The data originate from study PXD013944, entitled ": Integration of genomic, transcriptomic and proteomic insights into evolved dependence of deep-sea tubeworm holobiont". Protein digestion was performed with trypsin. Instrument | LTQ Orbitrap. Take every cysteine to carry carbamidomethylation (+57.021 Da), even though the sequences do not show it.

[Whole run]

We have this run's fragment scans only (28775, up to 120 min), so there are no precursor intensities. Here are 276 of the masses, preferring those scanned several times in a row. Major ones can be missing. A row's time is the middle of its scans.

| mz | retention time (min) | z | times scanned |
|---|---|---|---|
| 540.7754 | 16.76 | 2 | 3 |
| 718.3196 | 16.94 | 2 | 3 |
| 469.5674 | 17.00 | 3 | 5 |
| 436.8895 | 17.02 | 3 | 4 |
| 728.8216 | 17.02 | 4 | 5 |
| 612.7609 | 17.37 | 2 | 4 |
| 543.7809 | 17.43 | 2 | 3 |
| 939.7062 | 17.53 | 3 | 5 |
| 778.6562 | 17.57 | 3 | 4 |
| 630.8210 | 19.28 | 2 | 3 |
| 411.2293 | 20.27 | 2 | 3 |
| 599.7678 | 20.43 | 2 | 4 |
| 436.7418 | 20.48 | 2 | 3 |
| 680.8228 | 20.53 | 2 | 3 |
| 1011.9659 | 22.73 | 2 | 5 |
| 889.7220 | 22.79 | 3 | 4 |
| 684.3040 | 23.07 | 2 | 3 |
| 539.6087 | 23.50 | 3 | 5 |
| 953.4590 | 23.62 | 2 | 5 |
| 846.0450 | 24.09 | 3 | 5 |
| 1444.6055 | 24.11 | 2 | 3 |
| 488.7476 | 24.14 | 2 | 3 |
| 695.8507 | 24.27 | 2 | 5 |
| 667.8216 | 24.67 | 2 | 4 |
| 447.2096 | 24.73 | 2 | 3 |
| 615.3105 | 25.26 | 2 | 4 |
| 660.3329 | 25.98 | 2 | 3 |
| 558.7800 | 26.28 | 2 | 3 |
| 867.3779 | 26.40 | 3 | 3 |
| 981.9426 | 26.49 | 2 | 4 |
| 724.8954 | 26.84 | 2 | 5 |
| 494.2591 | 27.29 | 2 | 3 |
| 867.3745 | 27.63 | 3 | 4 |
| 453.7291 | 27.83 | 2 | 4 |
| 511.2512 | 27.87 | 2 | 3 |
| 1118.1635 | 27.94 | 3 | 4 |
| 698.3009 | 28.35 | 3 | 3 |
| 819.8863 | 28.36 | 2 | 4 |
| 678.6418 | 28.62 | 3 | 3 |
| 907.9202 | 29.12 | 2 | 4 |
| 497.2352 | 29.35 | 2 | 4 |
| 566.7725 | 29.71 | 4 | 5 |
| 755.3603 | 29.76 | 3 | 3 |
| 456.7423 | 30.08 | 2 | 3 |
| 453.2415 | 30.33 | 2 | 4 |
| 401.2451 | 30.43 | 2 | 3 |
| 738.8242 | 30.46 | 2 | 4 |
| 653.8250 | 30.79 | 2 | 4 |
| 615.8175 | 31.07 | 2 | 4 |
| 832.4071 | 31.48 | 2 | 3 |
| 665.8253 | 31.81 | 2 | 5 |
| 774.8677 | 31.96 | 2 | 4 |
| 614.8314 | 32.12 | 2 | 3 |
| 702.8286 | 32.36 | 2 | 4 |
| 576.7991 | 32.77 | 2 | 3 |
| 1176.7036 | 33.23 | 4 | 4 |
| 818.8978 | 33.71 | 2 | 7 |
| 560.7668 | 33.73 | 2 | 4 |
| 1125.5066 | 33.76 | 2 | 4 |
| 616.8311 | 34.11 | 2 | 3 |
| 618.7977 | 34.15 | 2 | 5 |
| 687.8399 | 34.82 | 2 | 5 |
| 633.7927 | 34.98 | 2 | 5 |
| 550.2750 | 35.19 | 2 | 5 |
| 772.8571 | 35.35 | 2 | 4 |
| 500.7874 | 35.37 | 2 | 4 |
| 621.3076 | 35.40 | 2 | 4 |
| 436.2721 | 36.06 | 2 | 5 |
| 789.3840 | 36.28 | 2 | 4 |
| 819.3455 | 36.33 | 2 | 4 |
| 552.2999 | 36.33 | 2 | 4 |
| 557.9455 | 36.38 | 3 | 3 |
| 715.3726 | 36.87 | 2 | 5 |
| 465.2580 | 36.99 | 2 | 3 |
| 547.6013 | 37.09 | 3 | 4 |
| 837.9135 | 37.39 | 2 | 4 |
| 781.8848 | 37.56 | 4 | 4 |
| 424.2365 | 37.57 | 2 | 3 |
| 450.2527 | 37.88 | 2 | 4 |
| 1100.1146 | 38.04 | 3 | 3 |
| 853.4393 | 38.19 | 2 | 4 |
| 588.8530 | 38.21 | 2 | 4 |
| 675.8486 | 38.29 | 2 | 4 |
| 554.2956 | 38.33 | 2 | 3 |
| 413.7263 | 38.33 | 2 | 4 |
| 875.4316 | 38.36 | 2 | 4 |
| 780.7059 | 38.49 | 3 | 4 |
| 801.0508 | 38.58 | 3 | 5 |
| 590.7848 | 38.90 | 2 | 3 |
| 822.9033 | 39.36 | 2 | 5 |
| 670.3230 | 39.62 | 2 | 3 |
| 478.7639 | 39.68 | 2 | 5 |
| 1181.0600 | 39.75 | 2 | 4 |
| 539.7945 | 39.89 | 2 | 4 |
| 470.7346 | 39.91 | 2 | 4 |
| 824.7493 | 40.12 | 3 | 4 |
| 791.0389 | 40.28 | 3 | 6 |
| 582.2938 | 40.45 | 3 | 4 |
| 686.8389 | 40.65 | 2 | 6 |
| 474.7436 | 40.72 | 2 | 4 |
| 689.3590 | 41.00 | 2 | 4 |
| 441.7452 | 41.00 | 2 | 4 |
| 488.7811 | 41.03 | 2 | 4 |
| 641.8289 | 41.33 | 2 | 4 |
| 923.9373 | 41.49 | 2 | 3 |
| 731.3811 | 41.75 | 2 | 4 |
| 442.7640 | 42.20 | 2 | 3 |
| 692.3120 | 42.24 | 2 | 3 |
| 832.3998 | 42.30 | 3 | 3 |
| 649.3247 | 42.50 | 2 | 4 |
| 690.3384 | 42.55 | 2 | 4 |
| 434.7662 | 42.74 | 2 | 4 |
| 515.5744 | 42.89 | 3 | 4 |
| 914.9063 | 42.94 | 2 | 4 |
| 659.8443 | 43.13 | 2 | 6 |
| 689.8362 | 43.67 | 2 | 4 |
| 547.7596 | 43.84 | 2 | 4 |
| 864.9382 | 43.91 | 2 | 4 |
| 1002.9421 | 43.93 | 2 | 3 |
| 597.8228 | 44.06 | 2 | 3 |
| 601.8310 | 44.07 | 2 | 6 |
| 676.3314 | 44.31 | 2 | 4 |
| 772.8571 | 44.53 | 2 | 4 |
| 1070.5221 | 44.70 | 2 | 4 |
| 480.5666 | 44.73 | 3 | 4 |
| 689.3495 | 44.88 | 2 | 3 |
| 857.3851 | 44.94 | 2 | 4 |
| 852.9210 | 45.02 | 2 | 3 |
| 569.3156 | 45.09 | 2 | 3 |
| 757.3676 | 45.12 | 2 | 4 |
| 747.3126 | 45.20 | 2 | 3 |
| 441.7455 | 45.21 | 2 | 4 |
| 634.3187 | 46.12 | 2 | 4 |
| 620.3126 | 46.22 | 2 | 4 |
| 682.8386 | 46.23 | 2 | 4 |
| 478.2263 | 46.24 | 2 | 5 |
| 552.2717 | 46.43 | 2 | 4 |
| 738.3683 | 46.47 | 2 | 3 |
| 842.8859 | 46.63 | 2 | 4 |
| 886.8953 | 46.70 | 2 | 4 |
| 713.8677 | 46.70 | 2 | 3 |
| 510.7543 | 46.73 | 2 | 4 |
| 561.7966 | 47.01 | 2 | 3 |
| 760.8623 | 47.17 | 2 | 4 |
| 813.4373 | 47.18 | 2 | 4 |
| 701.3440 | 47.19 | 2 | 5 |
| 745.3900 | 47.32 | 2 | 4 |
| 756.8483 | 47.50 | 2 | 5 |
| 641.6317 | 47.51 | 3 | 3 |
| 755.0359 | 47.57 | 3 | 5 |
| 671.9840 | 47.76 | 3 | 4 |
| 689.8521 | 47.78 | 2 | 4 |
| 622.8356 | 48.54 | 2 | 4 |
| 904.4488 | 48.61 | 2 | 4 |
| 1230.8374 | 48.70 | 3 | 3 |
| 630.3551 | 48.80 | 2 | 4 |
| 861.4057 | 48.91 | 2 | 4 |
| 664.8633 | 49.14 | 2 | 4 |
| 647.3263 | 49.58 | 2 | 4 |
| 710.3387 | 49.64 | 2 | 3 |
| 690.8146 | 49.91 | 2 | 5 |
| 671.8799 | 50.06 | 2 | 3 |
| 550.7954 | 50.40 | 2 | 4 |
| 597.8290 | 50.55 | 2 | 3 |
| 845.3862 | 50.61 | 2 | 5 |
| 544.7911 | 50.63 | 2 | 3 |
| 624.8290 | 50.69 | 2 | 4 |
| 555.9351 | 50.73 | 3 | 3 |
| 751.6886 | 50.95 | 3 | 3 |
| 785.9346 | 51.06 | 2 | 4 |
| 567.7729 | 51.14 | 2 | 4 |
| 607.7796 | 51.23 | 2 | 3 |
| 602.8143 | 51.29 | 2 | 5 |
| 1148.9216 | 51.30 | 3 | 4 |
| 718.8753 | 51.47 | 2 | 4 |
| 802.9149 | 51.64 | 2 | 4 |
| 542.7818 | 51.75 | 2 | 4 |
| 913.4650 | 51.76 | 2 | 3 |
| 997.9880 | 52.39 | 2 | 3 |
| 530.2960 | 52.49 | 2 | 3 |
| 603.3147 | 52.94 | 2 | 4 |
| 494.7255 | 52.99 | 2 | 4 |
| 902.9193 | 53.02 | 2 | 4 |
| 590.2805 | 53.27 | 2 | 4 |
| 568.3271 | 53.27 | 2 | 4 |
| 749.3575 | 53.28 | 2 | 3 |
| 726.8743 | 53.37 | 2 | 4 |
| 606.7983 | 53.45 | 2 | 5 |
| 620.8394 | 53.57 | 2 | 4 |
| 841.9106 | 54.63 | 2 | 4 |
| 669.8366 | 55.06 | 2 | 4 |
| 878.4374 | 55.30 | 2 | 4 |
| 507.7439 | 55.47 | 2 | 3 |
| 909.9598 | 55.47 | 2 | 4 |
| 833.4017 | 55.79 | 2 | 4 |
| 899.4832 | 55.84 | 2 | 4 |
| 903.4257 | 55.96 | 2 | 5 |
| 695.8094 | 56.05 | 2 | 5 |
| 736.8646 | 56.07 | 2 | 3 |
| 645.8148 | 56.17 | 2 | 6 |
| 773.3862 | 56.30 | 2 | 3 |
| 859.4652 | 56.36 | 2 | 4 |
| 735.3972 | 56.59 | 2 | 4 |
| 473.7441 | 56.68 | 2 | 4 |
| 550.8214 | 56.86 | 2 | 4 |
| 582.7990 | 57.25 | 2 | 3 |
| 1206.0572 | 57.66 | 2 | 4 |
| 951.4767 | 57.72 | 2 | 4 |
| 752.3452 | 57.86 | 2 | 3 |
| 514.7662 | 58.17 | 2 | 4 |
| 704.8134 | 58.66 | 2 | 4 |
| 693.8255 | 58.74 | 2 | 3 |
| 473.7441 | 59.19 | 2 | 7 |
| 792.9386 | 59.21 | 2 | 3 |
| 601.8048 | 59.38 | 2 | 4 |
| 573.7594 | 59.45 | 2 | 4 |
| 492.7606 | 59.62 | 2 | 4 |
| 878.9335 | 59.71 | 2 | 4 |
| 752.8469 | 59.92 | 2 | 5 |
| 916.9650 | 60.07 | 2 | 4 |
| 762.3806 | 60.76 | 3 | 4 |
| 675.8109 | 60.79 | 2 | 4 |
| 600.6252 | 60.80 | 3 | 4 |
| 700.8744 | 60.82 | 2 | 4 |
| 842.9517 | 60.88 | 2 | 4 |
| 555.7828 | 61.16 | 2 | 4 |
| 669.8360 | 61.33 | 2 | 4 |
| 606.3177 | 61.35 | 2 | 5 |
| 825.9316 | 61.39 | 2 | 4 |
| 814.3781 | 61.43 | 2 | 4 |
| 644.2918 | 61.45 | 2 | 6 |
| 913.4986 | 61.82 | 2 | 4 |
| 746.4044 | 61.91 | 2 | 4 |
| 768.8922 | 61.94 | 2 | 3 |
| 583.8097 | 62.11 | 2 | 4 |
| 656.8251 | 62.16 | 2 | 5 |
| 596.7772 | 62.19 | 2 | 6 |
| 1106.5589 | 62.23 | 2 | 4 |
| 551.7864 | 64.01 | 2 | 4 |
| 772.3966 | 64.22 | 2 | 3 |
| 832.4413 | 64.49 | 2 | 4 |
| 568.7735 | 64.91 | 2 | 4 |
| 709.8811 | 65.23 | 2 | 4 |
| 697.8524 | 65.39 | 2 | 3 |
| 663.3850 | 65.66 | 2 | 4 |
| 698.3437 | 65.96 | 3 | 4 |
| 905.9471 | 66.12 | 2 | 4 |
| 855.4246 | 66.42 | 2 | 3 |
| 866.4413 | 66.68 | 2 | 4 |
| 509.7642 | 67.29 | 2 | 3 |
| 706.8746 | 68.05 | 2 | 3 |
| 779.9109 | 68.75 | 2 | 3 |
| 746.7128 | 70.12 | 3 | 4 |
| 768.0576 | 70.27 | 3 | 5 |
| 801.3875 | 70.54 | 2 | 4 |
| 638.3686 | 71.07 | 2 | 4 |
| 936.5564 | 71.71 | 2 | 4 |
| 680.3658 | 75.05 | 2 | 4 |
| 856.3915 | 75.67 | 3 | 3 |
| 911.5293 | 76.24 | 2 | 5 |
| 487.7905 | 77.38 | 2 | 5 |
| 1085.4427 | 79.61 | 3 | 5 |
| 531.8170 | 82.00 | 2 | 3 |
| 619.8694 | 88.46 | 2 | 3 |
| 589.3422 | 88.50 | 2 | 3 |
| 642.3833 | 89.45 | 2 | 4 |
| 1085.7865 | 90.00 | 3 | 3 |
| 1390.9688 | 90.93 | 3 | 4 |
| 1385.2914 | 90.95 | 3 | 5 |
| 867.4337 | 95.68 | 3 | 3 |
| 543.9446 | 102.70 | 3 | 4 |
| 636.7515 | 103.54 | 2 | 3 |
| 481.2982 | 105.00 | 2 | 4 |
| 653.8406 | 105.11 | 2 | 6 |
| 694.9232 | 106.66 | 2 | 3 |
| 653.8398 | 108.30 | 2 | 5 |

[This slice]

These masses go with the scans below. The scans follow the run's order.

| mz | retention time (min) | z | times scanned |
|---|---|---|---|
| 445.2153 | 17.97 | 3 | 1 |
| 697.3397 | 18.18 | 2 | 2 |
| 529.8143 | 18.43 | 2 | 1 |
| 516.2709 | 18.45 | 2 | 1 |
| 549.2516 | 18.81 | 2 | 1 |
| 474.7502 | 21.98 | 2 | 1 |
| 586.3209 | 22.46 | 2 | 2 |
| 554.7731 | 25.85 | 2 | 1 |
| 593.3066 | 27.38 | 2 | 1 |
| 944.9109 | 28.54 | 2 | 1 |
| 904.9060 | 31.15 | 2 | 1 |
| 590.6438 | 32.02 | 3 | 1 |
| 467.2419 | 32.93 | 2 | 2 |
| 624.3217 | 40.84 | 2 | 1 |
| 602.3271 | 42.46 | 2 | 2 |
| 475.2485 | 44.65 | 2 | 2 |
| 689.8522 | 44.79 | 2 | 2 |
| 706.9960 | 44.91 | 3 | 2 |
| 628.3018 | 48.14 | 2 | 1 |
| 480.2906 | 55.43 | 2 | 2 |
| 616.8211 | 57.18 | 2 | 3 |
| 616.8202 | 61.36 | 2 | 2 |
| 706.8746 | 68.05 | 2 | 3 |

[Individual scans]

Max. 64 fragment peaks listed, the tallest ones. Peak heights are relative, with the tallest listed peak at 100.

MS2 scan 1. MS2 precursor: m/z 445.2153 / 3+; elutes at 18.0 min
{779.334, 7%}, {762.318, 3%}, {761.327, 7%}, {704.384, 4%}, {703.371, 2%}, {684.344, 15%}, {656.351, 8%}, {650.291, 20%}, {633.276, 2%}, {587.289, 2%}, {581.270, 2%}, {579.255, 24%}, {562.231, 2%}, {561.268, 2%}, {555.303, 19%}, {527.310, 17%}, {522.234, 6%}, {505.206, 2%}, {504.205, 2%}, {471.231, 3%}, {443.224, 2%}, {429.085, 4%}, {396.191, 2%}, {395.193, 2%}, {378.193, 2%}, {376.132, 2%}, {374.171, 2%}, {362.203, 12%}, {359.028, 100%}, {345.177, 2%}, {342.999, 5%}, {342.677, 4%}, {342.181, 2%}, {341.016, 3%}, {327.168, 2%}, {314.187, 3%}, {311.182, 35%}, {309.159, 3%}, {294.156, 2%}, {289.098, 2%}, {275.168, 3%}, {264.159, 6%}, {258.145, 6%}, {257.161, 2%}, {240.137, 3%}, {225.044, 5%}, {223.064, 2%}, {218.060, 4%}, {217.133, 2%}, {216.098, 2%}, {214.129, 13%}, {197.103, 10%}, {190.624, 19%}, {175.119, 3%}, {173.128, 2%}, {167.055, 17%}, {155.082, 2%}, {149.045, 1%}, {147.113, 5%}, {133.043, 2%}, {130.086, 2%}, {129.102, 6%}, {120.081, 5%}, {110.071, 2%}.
Annotated peaks:
imm F: 120.081
y1-H2O: 129.102
y1-NH3: 130.086
imm C(cam): 133.043
y1: 147.113
b2-NH3: 197.103
b2: 214.129
internal SQ: 216.098
internal GC: 218.060
y2-H2O: 257.161
y2-NH3: 258.145
y2: 275.168
internal AGC: 289.098
b3-NH3: 294.156
b3: 311.182
internal PPF: 342.181
b6 2+: 342.677
y3-NH3: 345.177
y3: 362.203
y10 3+: 374.171
b7 2+: 378.193
y4-NH3: 505.206
y4: 522.234
a5: 527.310
b5: 555.303
y5-NH3: 562.231
y5: 579.255
y6: 650.291
a6: 656.351
b6: 684.344
y7-H2O: 761.327
y7: 779.334
Best hit: GRPPFEAGCSQK, secure

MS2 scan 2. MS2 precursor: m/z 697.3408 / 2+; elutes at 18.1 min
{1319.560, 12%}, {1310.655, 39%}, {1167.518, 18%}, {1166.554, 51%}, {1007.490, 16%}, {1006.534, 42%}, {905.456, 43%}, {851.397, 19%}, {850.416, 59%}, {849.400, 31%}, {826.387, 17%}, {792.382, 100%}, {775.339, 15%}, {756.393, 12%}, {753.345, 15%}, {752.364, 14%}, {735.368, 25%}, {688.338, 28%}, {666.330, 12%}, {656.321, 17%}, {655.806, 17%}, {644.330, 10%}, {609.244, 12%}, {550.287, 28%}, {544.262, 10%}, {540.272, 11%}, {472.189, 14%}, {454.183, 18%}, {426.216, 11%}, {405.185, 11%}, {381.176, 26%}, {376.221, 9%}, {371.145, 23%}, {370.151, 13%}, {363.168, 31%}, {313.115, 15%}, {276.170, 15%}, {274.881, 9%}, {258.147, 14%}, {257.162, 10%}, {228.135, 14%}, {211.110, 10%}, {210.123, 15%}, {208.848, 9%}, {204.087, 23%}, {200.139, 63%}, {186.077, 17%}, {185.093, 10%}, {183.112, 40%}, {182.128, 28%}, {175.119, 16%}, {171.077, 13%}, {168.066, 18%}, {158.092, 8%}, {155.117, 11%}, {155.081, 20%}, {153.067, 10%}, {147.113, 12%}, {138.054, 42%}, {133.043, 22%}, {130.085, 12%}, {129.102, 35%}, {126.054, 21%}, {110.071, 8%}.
Annotated peaks:
y1-H2O: 129.102
y1-NH3: 130.085
imm C(cam): 133.043
y1: 147.113
a2: 200.139
b2-H2O: 210.123
b2-NH3: 211.110
b2: 228.135
y2-H2O: 257.162
y2-NH3: 258.147
b3-H2O: 370.151
b3-NH3: 371.145
y3: 376.221
b4-NH3: 472.189
y5: 550.287
p-H2O 2+: 688.338
y7: 735.368
y8: 792.382
b8-H2O: 826.387
y10: 1006.534
y11: 1166.554
Best hit: QVCTLGGQSSTQK, secure

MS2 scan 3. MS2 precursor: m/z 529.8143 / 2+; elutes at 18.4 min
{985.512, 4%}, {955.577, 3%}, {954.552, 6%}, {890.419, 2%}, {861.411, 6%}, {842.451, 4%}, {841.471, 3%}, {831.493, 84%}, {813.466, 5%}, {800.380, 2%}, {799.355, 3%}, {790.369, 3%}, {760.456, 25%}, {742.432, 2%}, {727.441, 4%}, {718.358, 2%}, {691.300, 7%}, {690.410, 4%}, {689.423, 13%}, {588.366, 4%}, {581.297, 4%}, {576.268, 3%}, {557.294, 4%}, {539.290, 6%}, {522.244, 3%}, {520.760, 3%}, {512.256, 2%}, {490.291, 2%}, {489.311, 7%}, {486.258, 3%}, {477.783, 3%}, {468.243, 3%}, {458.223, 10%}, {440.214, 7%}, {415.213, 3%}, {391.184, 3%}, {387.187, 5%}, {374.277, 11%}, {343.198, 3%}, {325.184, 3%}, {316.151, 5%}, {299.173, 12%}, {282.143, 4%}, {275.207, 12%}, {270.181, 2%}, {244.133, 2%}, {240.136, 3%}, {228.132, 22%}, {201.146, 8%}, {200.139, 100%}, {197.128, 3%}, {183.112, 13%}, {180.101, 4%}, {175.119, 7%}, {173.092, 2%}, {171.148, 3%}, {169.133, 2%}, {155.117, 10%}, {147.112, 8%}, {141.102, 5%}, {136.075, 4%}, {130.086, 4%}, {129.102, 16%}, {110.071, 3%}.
Annotated peaks:
y1-H2O: 129.102
y1-NH3: 130.086
y1: 147.112
internal AT: 173.092
a2: 200.139
b2: 228.132
y2: 275.207
b3-NH3: 282.143
b3: 299.173
internal TVD: 316.151
internal DVK: 343.198
y3: 374.277
internal ATVD: 387.187
y4: 489.311
y5: 588.366
y6: 689.423
y7-H2O: 742.432
y7: 760.456
y8: 831.493
Best hit: NIAATVDVKK, secure

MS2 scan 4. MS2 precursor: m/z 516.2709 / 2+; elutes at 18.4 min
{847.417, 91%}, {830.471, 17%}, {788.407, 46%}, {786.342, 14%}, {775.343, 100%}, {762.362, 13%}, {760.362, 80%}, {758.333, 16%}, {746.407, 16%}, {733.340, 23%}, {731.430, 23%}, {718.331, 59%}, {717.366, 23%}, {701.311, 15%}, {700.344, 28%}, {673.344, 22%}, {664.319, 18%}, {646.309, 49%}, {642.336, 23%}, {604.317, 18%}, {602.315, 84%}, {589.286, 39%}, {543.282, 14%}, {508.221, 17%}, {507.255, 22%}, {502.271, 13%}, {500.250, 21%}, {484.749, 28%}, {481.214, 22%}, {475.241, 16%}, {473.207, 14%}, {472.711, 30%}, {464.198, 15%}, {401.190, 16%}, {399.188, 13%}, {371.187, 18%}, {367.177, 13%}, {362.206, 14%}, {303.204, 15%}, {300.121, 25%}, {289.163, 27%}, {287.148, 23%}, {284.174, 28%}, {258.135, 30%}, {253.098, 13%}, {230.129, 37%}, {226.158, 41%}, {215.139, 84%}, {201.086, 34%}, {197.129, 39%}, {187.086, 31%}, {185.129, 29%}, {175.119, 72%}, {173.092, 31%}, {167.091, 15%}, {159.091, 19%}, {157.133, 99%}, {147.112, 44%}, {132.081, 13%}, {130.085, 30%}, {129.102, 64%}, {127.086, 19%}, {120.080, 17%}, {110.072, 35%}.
Annotated peaks:
imm H: 110.072
imm F: 120.080
y1-H2O: 129.102
y1-NH3: 130.085
y1: 147.112
a2: 215.139
y2: 284.174
y4: 502.271
p-NH3 2+: 507.255
y6-NH3: 700.344
y6: 717.366
y7: 788.407
Best hit: EIANTFAHK isolated at M+1, favoured

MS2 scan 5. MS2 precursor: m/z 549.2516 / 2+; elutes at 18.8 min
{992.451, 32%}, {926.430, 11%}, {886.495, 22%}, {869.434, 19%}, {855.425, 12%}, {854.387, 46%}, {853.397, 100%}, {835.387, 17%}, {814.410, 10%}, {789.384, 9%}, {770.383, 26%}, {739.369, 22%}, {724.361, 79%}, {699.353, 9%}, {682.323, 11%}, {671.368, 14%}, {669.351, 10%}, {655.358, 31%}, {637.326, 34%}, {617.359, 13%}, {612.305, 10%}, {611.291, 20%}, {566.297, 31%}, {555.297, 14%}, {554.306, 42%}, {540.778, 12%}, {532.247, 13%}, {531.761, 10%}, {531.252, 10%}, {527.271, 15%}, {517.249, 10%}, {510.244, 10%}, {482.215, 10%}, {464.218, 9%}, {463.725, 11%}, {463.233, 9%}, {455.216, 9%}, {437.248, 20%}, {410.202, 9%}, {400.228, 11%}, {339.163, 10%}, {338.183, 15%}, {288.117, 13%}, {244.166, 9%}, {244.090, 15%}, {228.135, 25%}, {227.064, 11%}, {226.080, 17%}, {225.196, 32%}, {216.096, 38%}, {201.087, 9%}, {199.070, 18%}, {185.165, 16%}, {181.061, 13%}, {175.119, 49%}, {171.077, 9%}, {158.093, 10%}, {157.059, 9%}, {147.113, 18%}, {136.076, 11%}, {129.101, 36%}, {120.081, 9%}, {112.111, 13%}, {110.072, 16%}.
Annotated peaks:
imm Y: 136.076
y1-NH3: 158.093
y1: 175.119
a2: 216.096
b2-H2O: 226.080
b2-NH3: 227.064
b2: 244.090
internal ESA: 288.117
y2: 338.183
y3: 437.248
y4: 566.297
y5: 637.326
y6: 724.361
y7-H2O: 835.387
y7: 853.397
Best hit: NEESAEVYR isolated at M+1, secure

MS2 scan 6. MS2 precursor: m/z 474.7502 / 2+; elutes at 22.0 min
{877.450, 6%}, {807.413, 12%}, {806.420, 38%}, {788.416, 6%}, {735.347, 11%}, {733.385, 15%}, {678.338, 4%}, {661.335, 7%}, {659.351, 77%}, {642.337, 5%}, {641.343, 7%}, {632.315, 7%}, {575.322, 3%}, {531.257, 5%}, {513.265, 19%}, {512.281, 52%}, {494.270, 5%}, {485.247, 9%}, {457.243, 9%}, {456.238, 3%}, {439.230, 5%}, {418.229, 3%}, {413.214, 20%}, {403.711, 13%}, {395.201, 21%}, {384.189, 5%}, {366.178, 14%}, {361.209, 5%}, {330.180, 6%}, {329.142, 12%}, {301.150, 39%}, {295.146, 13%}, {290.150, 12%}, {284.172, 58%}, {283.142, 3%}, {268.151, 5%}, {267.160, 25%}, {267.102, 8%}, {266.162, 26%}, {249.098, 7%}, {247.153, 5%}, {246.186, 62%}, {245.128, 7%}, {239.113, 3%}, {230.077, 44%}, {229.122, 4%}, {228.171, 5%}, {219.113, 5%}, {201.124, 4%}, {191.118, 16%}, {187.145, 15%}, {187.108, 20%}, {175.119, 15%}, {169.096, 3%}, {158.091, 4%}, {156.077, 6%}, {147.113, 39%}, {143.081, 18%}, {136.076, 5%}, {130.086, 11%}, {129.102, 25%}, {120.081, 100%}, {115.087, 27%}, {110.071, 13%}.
Annotated peaks:
imm H: 110.071
a2: 115.087
imm F: 120.081
y1-H2O: 129.102
y1-NH3: 130.086
b2: 143.081
y1: 147.113
internal AF-CO: 191.118
internal AF: 219.113
y2-H2O: 266.162
y2: 284.172
b3: 290.150
internal FF: 295.146
y5 2+: 330.180
internal AFF: 366.178
y3-H2O: 395.201
y6 2+: 403.711
y3: 413.214
y7 2+: 439.230
y4-H2O: 494.270
y4: 512.281
y5-H2O: 641.343
y5: 659.351
y6-H2O: 788.416
y6: 806.420
y7: 877.450
Best hit: AAFFVEHK, secure

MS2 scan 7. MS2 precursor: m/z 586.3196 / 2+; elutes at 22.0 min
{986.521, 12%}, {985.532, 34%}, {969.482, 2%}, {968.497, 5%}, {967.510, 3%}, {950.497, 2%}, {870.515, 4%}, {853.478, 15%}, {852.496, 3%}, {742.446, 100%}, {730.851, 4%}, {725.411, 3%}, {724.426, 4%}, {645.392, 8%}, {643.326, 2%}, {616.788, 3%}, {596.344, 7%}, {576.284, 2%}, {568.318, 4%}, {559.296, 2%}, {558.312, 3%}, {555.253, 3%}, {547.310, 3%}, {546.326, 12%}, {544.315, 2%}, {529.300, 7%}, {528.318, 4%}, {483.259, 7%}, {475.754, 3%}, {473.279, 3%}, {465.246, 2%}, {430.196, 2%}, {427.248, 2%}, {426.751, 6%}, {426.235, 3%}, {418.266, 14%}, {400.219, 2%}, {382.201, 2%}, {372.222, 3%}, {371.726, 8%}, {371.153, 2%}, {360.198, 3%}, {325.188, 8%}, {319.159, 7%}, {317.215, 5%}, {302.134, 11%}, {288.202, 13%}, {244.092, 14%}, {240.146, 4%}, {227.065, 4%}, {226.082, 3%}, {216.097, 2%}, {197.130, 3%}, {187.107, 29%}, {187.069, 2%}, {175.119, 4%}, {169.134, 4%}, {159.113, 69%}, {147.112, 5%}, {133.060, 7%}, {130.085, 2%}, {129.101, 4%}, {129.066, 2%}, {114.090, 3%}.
Annotated peaks:
y1-H2O: 129.101
y1-NH3: 130.085
y1: 147.112
a2: 159.113
internal PV-CO: 169.134
b2: 187.107
internal PV: 197.130
internal DQ-CO: 216.097
internal DQ: 244.092
b3: 302.134
y3: 317.215
internal QPV: 325.188
y7 2+: 371.726
internal QTGI: 400.219
y4: 418.266
internal PVQT: 426.235
y8-H2O 2+: 426.751
b4: 430.196
internal PVQTG: 483.259
y5-H2O: 528.318
y5-NH3: 529.300
y5: 546.326
internal PVQTGI: 596.344
y6: 645.392
y7: 742.446
y8-H2O: 852.496
y8-NH3: 853.478
y9-NH3: 968.497
y9: 985.532
Best hit: SVDQPVQTGIK, secure

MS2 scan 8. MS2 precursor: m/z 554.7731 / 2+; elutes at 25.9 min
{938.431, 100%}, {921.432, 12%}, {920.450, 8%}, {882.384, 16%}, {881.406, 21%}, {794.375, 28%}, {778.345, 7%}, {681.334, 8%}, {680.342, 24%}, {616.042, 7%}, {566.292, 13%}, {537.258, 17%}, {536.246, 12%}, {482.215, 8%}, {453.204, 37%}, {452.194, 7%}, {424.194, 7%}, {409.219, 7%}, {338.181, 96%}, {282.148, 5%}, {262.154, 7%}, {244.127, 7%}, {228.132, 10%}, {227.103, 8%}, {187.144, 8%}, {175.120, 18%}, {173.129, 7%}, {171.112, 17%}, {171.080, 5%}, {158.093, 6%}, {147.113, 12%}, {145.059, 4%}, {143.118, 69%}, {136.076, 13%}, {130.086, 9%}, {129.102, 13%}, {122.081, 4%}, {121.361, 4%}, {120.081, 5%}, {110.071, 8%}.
Annotated peaks:
imm Y: 136.076
a2: 143.118
internal GS: 145.059
y1-NH3: 158.093
b2: 171.112
y1: 175.120
b3: 228.132
y2: 338.181
y3: 453.204
y4: 566.292
y5: 680.342
y6: 794.375
y7: 881.406
y8: 938.431
Best hit: GLGSNNIDYR, secure

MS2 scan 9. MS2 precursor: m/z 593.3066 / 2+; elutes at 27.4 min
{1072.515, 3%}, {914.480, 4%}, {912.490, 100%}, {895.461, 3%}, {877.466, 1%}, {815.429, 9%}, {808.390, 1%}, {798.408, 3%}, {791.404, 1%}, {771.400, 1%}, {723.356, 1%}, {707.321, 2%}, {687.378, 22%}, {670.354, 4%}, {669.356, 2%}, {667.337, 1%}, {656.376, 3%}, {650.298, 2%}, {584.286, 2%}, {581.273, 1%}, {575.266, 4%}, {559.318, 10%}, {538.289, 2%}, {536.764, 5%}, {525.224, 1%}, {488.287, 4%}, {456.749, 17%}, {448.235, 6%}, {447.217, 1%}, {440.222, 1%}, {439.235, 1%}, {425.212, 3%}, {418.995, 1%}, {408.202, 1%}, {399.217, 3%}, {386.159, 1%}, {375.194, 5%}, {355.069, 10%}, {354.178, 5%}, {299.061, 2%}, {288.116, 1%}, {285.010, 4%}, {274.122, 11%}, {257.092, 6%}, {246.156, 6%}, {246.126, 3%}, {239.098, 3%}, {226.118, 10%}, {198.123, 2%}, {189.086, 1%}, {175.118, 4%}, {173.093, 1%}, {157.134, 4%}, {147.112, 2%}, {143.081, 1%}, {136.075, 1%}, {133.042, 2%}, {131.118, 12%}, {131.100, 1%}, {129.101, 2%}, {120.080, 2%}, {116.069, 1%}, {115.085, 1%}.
Annotated peaks:
imm C(cam): 133.042
y1: 175.118
internal PQ-CO: 198.123
internal PQ: 226.118
a2: 246.126
y2: 246.156
b2: 274.122
internal PQQ: 354.178
y3: 375.194
y7-H2O 2+: 399.217
internal PQQA: 425.212
y8-NH3 2+: 448.235
y8 2+: 456.749
y4: 488.287
y9 2+: 536.764
y5: 559.318
internal PQQAIE: 667.337
y6-NH3: 670.354
y6: 687.378
y7-NH3: 798.408
y7: 815.429
y8-NH3: 895.461
y8: 912.490
y9: 1072.515
Best hit: ICPQQAIEAR, secure

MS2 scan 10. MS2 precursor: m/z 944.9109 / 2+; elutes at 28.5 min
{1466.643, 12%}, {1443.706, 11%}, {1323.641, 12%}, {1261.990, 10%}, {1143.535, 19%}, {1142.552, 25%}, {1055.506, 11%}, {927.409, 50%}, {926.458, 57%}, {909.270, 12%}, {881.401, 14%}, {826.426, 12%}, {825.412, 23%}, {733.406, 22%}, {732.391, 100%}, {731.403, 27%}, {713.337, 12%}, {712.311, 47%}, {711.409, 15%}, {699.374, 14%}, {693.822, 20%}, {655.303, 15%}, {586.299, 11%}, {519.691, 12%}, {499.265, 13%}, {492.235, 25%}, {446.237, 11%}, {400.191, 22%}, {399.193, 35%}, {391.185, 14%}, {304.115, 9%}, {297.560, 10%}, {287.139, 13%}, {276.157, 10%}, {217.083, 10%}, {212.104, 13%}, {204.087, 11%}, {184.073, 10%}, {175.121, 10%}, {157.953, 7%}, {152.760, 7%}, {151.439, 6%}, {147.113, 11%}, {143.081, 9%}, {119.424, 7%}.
Annotated peaks:
b2: 143.081
y1: 147.113
b3-H2O: 212.104
y2: 276.157
internal SES: 304.115
y3: 391.185
y4: 492.235
y5: 655.303
y12 2+: 693.822
y6: 712.311
y7: 825.412
y8: 926.458
y9: 1055.506
y10: 1142.552
Best hit: AASESGPM[Oxidation]SETLGYTDEK, secure

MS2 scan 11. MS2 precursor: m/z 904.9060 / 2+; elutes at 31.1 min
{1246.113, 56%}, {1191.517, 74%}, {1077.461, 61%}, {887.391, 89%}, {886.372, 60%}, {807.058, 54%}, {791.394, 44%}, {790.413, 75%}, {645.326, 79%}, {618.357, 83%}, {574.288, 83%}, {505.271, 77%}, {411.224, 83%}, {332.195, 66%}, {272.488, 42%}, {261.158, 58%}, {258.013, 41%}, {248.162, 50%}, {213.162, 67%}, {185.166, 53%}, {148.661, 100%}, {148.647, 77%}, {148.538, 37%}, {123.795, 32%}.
Annotated peaks:
a2: 185.166
b2: 213.162
y5: 505.271
y6: 618.357
y8: 790.413
b8-H2O: 886.372
y12: 1191.517
Best hit: VLEEM[Oxidation]DGNDGDISAATR, probable

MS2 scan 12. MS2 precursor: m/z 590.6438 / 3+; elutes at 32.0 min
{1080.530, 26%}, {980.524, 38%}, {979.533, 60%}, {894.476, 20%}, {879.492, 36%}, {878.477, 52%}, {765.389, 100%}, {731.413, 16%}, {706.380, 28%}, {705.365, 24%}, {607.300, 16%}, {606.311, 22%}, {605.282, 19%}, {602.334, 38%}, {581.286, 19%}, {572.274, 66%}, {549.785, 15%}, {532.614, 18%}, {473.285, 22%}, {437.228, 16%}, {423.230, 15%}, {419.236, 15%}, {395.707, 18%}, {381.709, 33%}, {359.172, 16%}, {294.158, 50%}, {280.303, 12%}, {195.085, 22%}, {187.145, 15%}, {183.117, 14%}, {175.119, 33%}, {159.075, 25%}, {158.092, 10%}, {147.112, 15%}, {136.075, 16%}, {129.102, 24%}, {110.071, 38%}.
Annotated peaks:
imm H: 110.071
a2: 129.102
imm Y: 136.075
y1-NH3: 158.092
y1: 175.119
b3: 294.158
b7 2+: 395.707
b8-H2O 2+: 437.228
y4: 473.285
y9-H2O 2+: 549.785
y5: 602.334
y6: 765.389
y7: 878.477
y8: 979.533
Best hit: VGHVM[Oxidation]LHTLYEQGIR isolated at M+1, secure

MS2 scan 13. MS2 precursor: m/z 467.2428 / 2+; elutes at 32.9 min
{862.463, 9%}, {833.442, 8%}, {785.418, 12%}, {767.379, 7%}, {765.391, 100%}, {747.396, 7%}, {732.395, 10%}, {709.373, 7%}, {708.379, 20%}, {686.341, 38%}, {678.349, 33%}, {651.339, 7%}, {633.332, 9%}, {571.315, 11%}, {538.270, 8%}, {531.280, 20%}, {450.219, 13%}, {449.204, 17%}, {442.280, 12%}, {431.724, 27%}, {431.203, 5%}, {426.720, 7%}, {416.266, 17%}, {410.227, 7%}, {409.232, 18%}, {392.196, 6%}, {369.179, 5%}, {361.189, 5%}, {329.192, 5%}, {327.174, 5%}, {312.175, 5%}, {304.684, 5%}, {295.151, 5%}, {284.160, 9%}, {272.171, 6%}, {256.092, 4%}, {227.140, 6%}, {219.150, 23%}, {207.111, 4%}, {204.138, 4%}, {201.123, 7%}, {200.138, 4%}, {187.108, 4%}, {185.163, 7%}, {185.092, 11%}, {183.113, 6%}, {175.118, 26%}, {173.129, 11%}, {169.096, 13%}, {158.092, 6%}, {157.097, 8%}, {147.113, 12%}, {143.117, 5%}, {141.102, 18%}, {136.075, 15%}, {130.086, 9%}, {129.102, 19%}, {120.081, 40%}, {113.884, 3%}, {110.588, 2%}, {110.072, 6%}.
Annotated peaks:
imm F: 120.081
y1-NH3: 158.092
y1: 175.118
a2: 219.150
y2: 272.171
y3: 329.192
y4: 442.280
y5: 571.315
y6: 686.341
y7: 785.418
Best hit: FVDELGPR isolated at M+1, probable

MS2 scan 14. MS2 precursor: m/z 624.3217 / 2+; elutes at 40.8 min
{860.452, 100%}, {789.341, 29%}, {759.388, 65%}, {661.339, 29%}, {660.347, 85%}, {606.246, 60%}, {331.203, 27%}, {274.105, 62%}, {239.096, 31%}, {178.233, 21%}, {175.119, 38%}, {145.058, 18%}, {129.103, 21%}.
Annotated peaks:
b2: 145.058
y1: 175.119
b3: 274.105
y3: 331.203
y7: 759.388
y8: 860.452
Best hit: SGELTVVDDVGR isolated at M+1, secure

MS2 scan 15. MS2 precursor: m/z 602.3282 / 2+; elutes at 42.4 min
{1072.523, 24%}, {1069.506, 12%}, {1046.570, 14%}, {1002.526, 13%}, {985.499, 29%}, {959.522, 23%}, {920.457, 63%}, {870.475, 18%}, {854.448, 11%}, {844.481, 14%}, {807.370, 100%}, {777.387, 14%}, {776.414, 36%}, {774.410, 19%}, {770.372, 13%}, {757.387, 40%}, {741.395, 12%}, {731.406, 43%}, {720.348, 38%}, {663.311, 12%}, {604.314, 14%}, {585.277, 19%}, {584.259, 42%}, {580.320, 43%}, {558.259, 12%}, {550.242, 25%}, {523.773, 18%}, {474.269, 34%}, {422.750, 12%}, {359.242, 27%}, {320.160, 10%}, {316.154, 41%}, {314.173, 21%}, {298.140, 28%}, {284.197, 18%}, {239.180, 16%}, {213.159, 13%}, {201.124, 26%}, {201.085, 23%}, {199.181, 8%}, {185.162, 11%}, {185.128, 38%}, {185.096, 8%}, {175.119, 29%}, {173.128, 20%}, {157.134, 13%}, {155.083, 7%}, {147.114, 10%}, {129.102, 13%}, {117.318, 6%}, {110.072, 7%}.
Annotated peaks:
a2: 157.134
y1: 175.119
b2: 185.128
b3: 284.197
y5: 550.242
y6: 663.311
y7: 720.348
y8: 807.370
y9: 920.457
Best hit: LAVISGIGCTGR, secure

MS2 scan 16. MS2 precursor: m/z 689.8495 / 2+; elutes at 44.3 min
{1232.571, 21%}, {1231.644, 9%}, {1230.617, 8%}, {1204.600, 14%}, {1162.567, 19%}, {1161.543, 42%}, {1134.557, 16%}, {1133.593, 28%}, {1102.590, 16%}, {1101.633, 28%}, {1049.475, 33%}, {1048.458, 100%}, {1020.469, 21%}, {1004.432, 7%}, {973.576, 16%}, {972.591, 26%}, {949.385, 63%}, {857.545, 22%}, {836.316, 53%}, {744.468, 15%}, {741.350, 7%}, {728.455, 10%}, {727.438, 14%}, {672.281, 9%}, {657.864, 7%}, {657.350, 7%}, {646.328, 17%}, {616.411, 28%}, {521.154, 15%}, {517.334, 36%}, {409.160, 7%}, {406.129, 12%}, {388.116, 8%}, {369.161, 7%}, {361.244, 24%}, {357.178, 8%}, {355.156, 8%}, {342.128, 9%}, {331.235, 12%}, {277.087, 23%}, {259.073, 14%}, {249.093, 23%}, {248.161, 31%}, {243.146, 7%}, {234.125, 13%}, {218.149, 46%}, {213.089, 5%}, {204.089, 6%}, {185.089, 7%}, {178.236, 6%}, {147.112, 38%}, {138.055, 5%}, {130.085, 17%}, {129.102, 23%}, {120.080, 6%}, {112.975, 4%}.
Annotated peaks:
y1-H2O: 129.102
y1-NH3: 130.085
y1: 147.112
b2-CH4SO: 213.089
y2: 248.161
a2: 249.093
b2-H2O: 259.073
b2: 277.087
b3-CH4SO: 342.128
internal DLQ: 357.178
y3: 361.244
b3-H2O: 388.116
b3: 406.129
y5: 517.334
b4: 521.154
y6: 616.411
p-CH4SO 2+: 657.350
y7-NH3: 727.438
y7: 744.468
y8: 857.545
y9: 972.591
y10: 1101.633
Best hit: M[Oxidation]EEDLQVGVLTK isolated at M+1, secure

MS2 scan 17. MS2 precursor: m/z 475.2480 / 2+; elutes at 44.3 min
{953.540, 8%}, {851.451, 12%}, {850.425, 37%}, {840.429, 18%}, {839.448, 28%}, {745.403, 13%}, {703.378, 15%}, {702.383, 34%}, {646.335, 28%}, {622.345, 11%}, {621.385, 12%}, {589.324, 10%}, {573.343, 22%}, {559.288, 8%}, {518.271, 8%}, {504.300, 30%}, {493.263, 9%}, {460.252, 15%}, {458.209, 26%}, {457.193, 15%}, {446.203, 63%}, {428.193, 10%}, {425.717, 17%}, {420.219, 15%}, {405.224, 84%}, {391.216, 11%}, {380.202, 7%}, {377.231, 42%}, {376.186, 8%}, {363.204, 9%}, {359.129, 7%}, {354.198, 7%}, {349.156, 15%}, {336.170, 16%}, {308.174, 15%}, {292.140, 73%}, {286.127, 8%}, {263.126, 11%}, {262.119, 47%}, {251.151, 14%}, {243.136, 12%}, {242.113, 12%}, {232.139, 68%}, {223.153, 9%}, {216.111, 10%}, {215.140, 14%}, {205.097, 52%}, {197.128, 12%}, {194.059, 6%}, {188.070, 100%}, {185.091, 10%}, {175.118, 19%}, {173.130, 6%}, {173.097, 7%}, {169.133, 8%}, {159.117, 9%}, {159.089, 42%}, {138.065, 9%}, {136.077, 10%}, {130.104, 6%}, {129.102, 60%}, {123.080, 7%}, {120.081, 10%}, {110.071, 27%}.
Annotated peaks:
imm H: 110.071
imm W: 159.089
a2: 169.133
b2: 197.128
y1: 205.097
internal PSG: 242.113
y2: 262.119
internal PGH: 292.140
internal GHL: 308.174
y3: 349.156
b4: 391.216
internal PGHL: 405.224
y8 2+: 425.717
y4-H2O: 428.193
y4: 446.203
b5: 504.300
y5: 559.288
b8: 745.403
y8: 850.425
Best hit: VPGHLPSGW, secure

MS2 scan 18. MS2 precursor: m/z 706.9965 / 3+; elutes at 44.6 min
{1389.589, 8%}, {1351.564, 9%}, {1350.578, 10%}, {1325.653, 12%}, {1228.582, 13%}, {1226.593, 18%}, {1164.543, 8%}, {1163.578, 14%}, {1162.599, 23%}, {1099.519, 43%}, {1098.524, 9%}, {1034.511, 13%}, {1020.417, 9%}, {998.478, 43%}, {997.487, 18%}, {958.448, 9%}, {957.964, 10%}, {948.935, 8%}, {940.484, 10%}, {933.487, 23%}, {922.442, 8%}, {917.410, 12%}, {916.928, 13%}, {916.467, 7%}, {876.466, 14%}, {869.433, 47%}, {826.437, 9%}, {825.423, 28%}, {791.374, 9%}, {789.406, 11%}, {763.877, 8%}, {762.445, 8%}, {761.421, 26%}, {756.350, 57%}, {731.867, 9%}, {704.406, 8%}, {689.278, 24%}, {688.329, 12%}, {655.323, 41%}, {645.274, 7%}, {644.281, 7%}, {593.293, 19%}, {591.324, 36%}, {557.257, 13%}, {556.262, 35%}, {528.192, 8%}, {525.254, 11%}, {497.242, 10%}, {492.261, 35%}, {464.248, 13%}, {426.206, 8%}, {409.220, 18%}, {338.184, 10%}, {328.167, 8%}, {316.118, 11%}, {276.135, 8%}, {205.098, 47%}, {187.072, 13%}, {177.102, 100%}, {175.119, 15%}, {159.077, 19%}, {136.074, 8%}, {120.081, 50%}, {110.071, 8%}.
Annotated peaks:
imm H: 110.071
imm F: 120.081
imm Y: 136.074
y1: 175.119
a2: 177.102
b2: 205.098
b3: 276.135
y5 2+: 328.167
y2: 338.184
y3: 409.220
y4-CH4SO: 492.261
y4: 556.262
y5-CH4SO: 591.324
y5: 655.323
y6-CH4SO: 704.406
y7: 825.423
y8-CH4SO: 876.466
y8-H2O: 922.442
y9-CH4SO: 933.487
y18-NH3 2+: 948.935
y9: 997.487
y10: 1098.524
y10 isotope: 1099.519
y12: 1226.593
y13-CH4SO: 1325.653
b14: 1350.578
Best hit: GFATTNHYGATGDGLVM[Oxidation]AYR isolated at M+1, secure

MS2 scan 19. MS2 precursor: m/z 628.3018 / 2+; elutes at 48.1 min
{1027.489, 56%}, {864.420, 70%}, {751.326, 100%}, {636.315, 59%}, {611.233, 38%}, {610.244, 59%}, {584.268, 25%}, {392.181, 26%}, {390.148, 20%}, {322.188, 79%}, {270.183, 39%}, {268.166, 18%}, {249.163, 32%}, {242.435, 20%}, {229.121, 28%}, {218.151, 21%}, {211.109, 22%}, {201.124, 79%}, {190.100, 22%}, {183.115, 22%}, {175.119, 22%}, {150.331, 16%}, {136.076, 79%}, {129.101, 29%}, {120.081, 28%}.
Annotated peaks:
imm F: 120.081
imm Y: 136.076
y1: 175.119
a2: 201.124
b2-H2O: 211.109
b2: 229.121
y2: 322.188
b3: 392.181
y5: 636.315
y6: 751.326
y7: 864.420
y8: 1027.489
Best hit: EVYIDQADFR, secure

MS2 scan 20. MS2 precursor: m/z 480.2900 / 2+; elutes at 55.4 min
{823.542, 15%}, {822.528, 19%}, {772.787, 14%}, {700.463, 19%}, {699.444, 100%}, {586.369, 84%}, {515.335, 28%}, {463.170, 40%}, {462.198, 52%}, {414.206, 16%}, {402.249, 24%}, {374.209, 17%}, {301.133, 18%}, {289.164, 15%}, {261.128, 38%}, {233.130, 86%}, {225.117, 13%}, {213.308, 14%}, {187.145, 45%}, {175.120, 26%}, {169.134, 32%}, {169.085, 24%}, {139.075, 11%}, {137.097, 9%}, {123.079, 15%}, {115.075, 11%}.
Annotated peaks:
y1: 175.120
a2: 233.130
b2: 261.128
b3: 374.209
y4: 515.335
y5: 586.369
y6: 699.444
Best hit: M[Oxidation]LLAVQLR, favoured

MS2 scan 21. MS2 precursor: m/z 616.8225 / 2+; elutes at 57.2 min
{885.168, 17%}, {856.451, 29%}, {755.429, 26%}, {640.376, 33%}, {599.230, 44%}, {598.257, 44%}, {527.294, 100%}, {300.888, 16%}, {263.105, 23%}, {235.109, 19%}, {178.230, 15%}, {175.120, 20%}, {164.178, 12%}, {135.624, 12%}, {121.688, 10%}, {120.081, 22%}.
Annotated peaks:
imm F: 120.081
y1: 175.120
a2: 235.109
b2: 263.105
y5: 527.294
y6: 640.376
y8: 856.451
Best hit: FDLTDIPPSAR isolated at M+1, secure

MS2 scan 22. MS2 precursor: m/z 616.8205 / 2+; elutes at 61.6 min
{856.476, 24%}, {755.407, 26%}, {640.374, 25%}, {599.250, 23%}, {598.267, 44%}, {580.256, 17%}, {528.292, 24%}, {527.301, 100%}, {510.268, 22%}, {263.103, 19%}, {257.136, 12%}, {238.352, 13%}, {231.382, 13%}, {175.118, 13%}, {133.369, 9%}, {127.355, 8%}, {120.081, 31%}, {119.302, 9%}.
Annotated peaks:
imm F: 120.081
y1: 175.118
b2: 263.103
y5-NH3: 510.268
y5: 527.301
y6: 640.374
y7: 755.407
Best hit: FDLTDIPPSAR isolated at M+1, secure

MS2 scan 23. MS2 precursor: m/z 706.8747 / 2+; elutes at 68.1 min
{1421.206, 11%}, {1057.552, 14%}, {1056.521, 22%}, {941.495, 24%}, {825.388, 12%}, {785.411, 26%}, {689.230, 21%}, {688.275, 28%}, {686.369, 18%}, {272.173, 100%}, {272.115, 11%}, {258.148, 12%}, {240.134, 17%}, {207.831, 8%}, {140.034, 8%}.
Annotated peaks:
b3-H2O: 240.134
b3: 258.148
y2: 272.173
y7: 785.411
y9: 941.495
y10: 1056.521
Best hit: GSLVN[Deamidated]GVVAEVDPR, favoured

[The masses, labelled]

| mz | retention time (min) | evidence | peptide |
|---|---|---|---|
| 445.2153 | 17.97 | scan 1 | GRPPFEAGCSQK |
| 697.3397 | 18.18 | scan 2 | QVCTLGGQSSTQK |
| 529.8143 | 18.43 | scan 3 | NIAATVDVKK |
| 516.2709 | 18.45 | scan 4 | EIANTFAHK isolated at M+1 (uncertain) |
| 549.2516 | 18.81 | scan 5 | NEESAEVYR isolated at M+1 |
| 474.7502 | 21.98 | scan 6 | AAFFVEHK |
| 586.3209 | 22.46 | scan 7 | SVDQPVQTGIK |
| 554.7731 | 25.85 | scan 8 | GLGSNNIDYR |
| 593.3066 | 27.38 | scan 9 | ICPQQAIEAR |
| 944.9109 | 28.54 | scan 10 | AASESGPM[Oxidation]SETLGYTDEK |
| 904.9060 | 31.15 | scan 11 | VLEEM[Oxidation]DGNDGDISAATR |
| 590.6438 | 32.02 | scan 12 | VGHVM[Oxidation]LHTLYEQGIR isolated at M+1 |
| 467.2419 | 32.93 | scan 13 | FVDELGPR isolated at M+1 |
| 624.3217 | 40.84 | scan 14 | SGELTVVDDVGR isolated at M+1 |
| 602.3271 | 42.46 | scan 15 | LAVISGIGCTGR |
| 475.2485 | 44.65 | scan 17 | VPGHLPSGW |
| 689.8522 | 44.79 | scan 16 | M[Oxidation]EEDLQVGVLTK isolated at M+1 |
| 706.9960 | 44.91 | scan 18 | GFATTNHYGATGDGLVM[Oxidation]AYR isolated at M+1 |
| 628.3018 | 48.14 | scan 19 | EVYIDQADFR |
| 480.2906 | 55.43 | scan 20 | M[Oxidation]LLAVQLR (uncertain) |
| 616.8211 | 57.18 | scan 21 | FDLTDIPPSAR isolated at M+1 |
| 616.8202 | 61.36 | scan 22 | FDLTDIPPSAR isolated at M+1 |
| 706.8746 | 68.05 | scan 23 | GSLVN[Deamidated]GVVAEVDPR (uncertain) |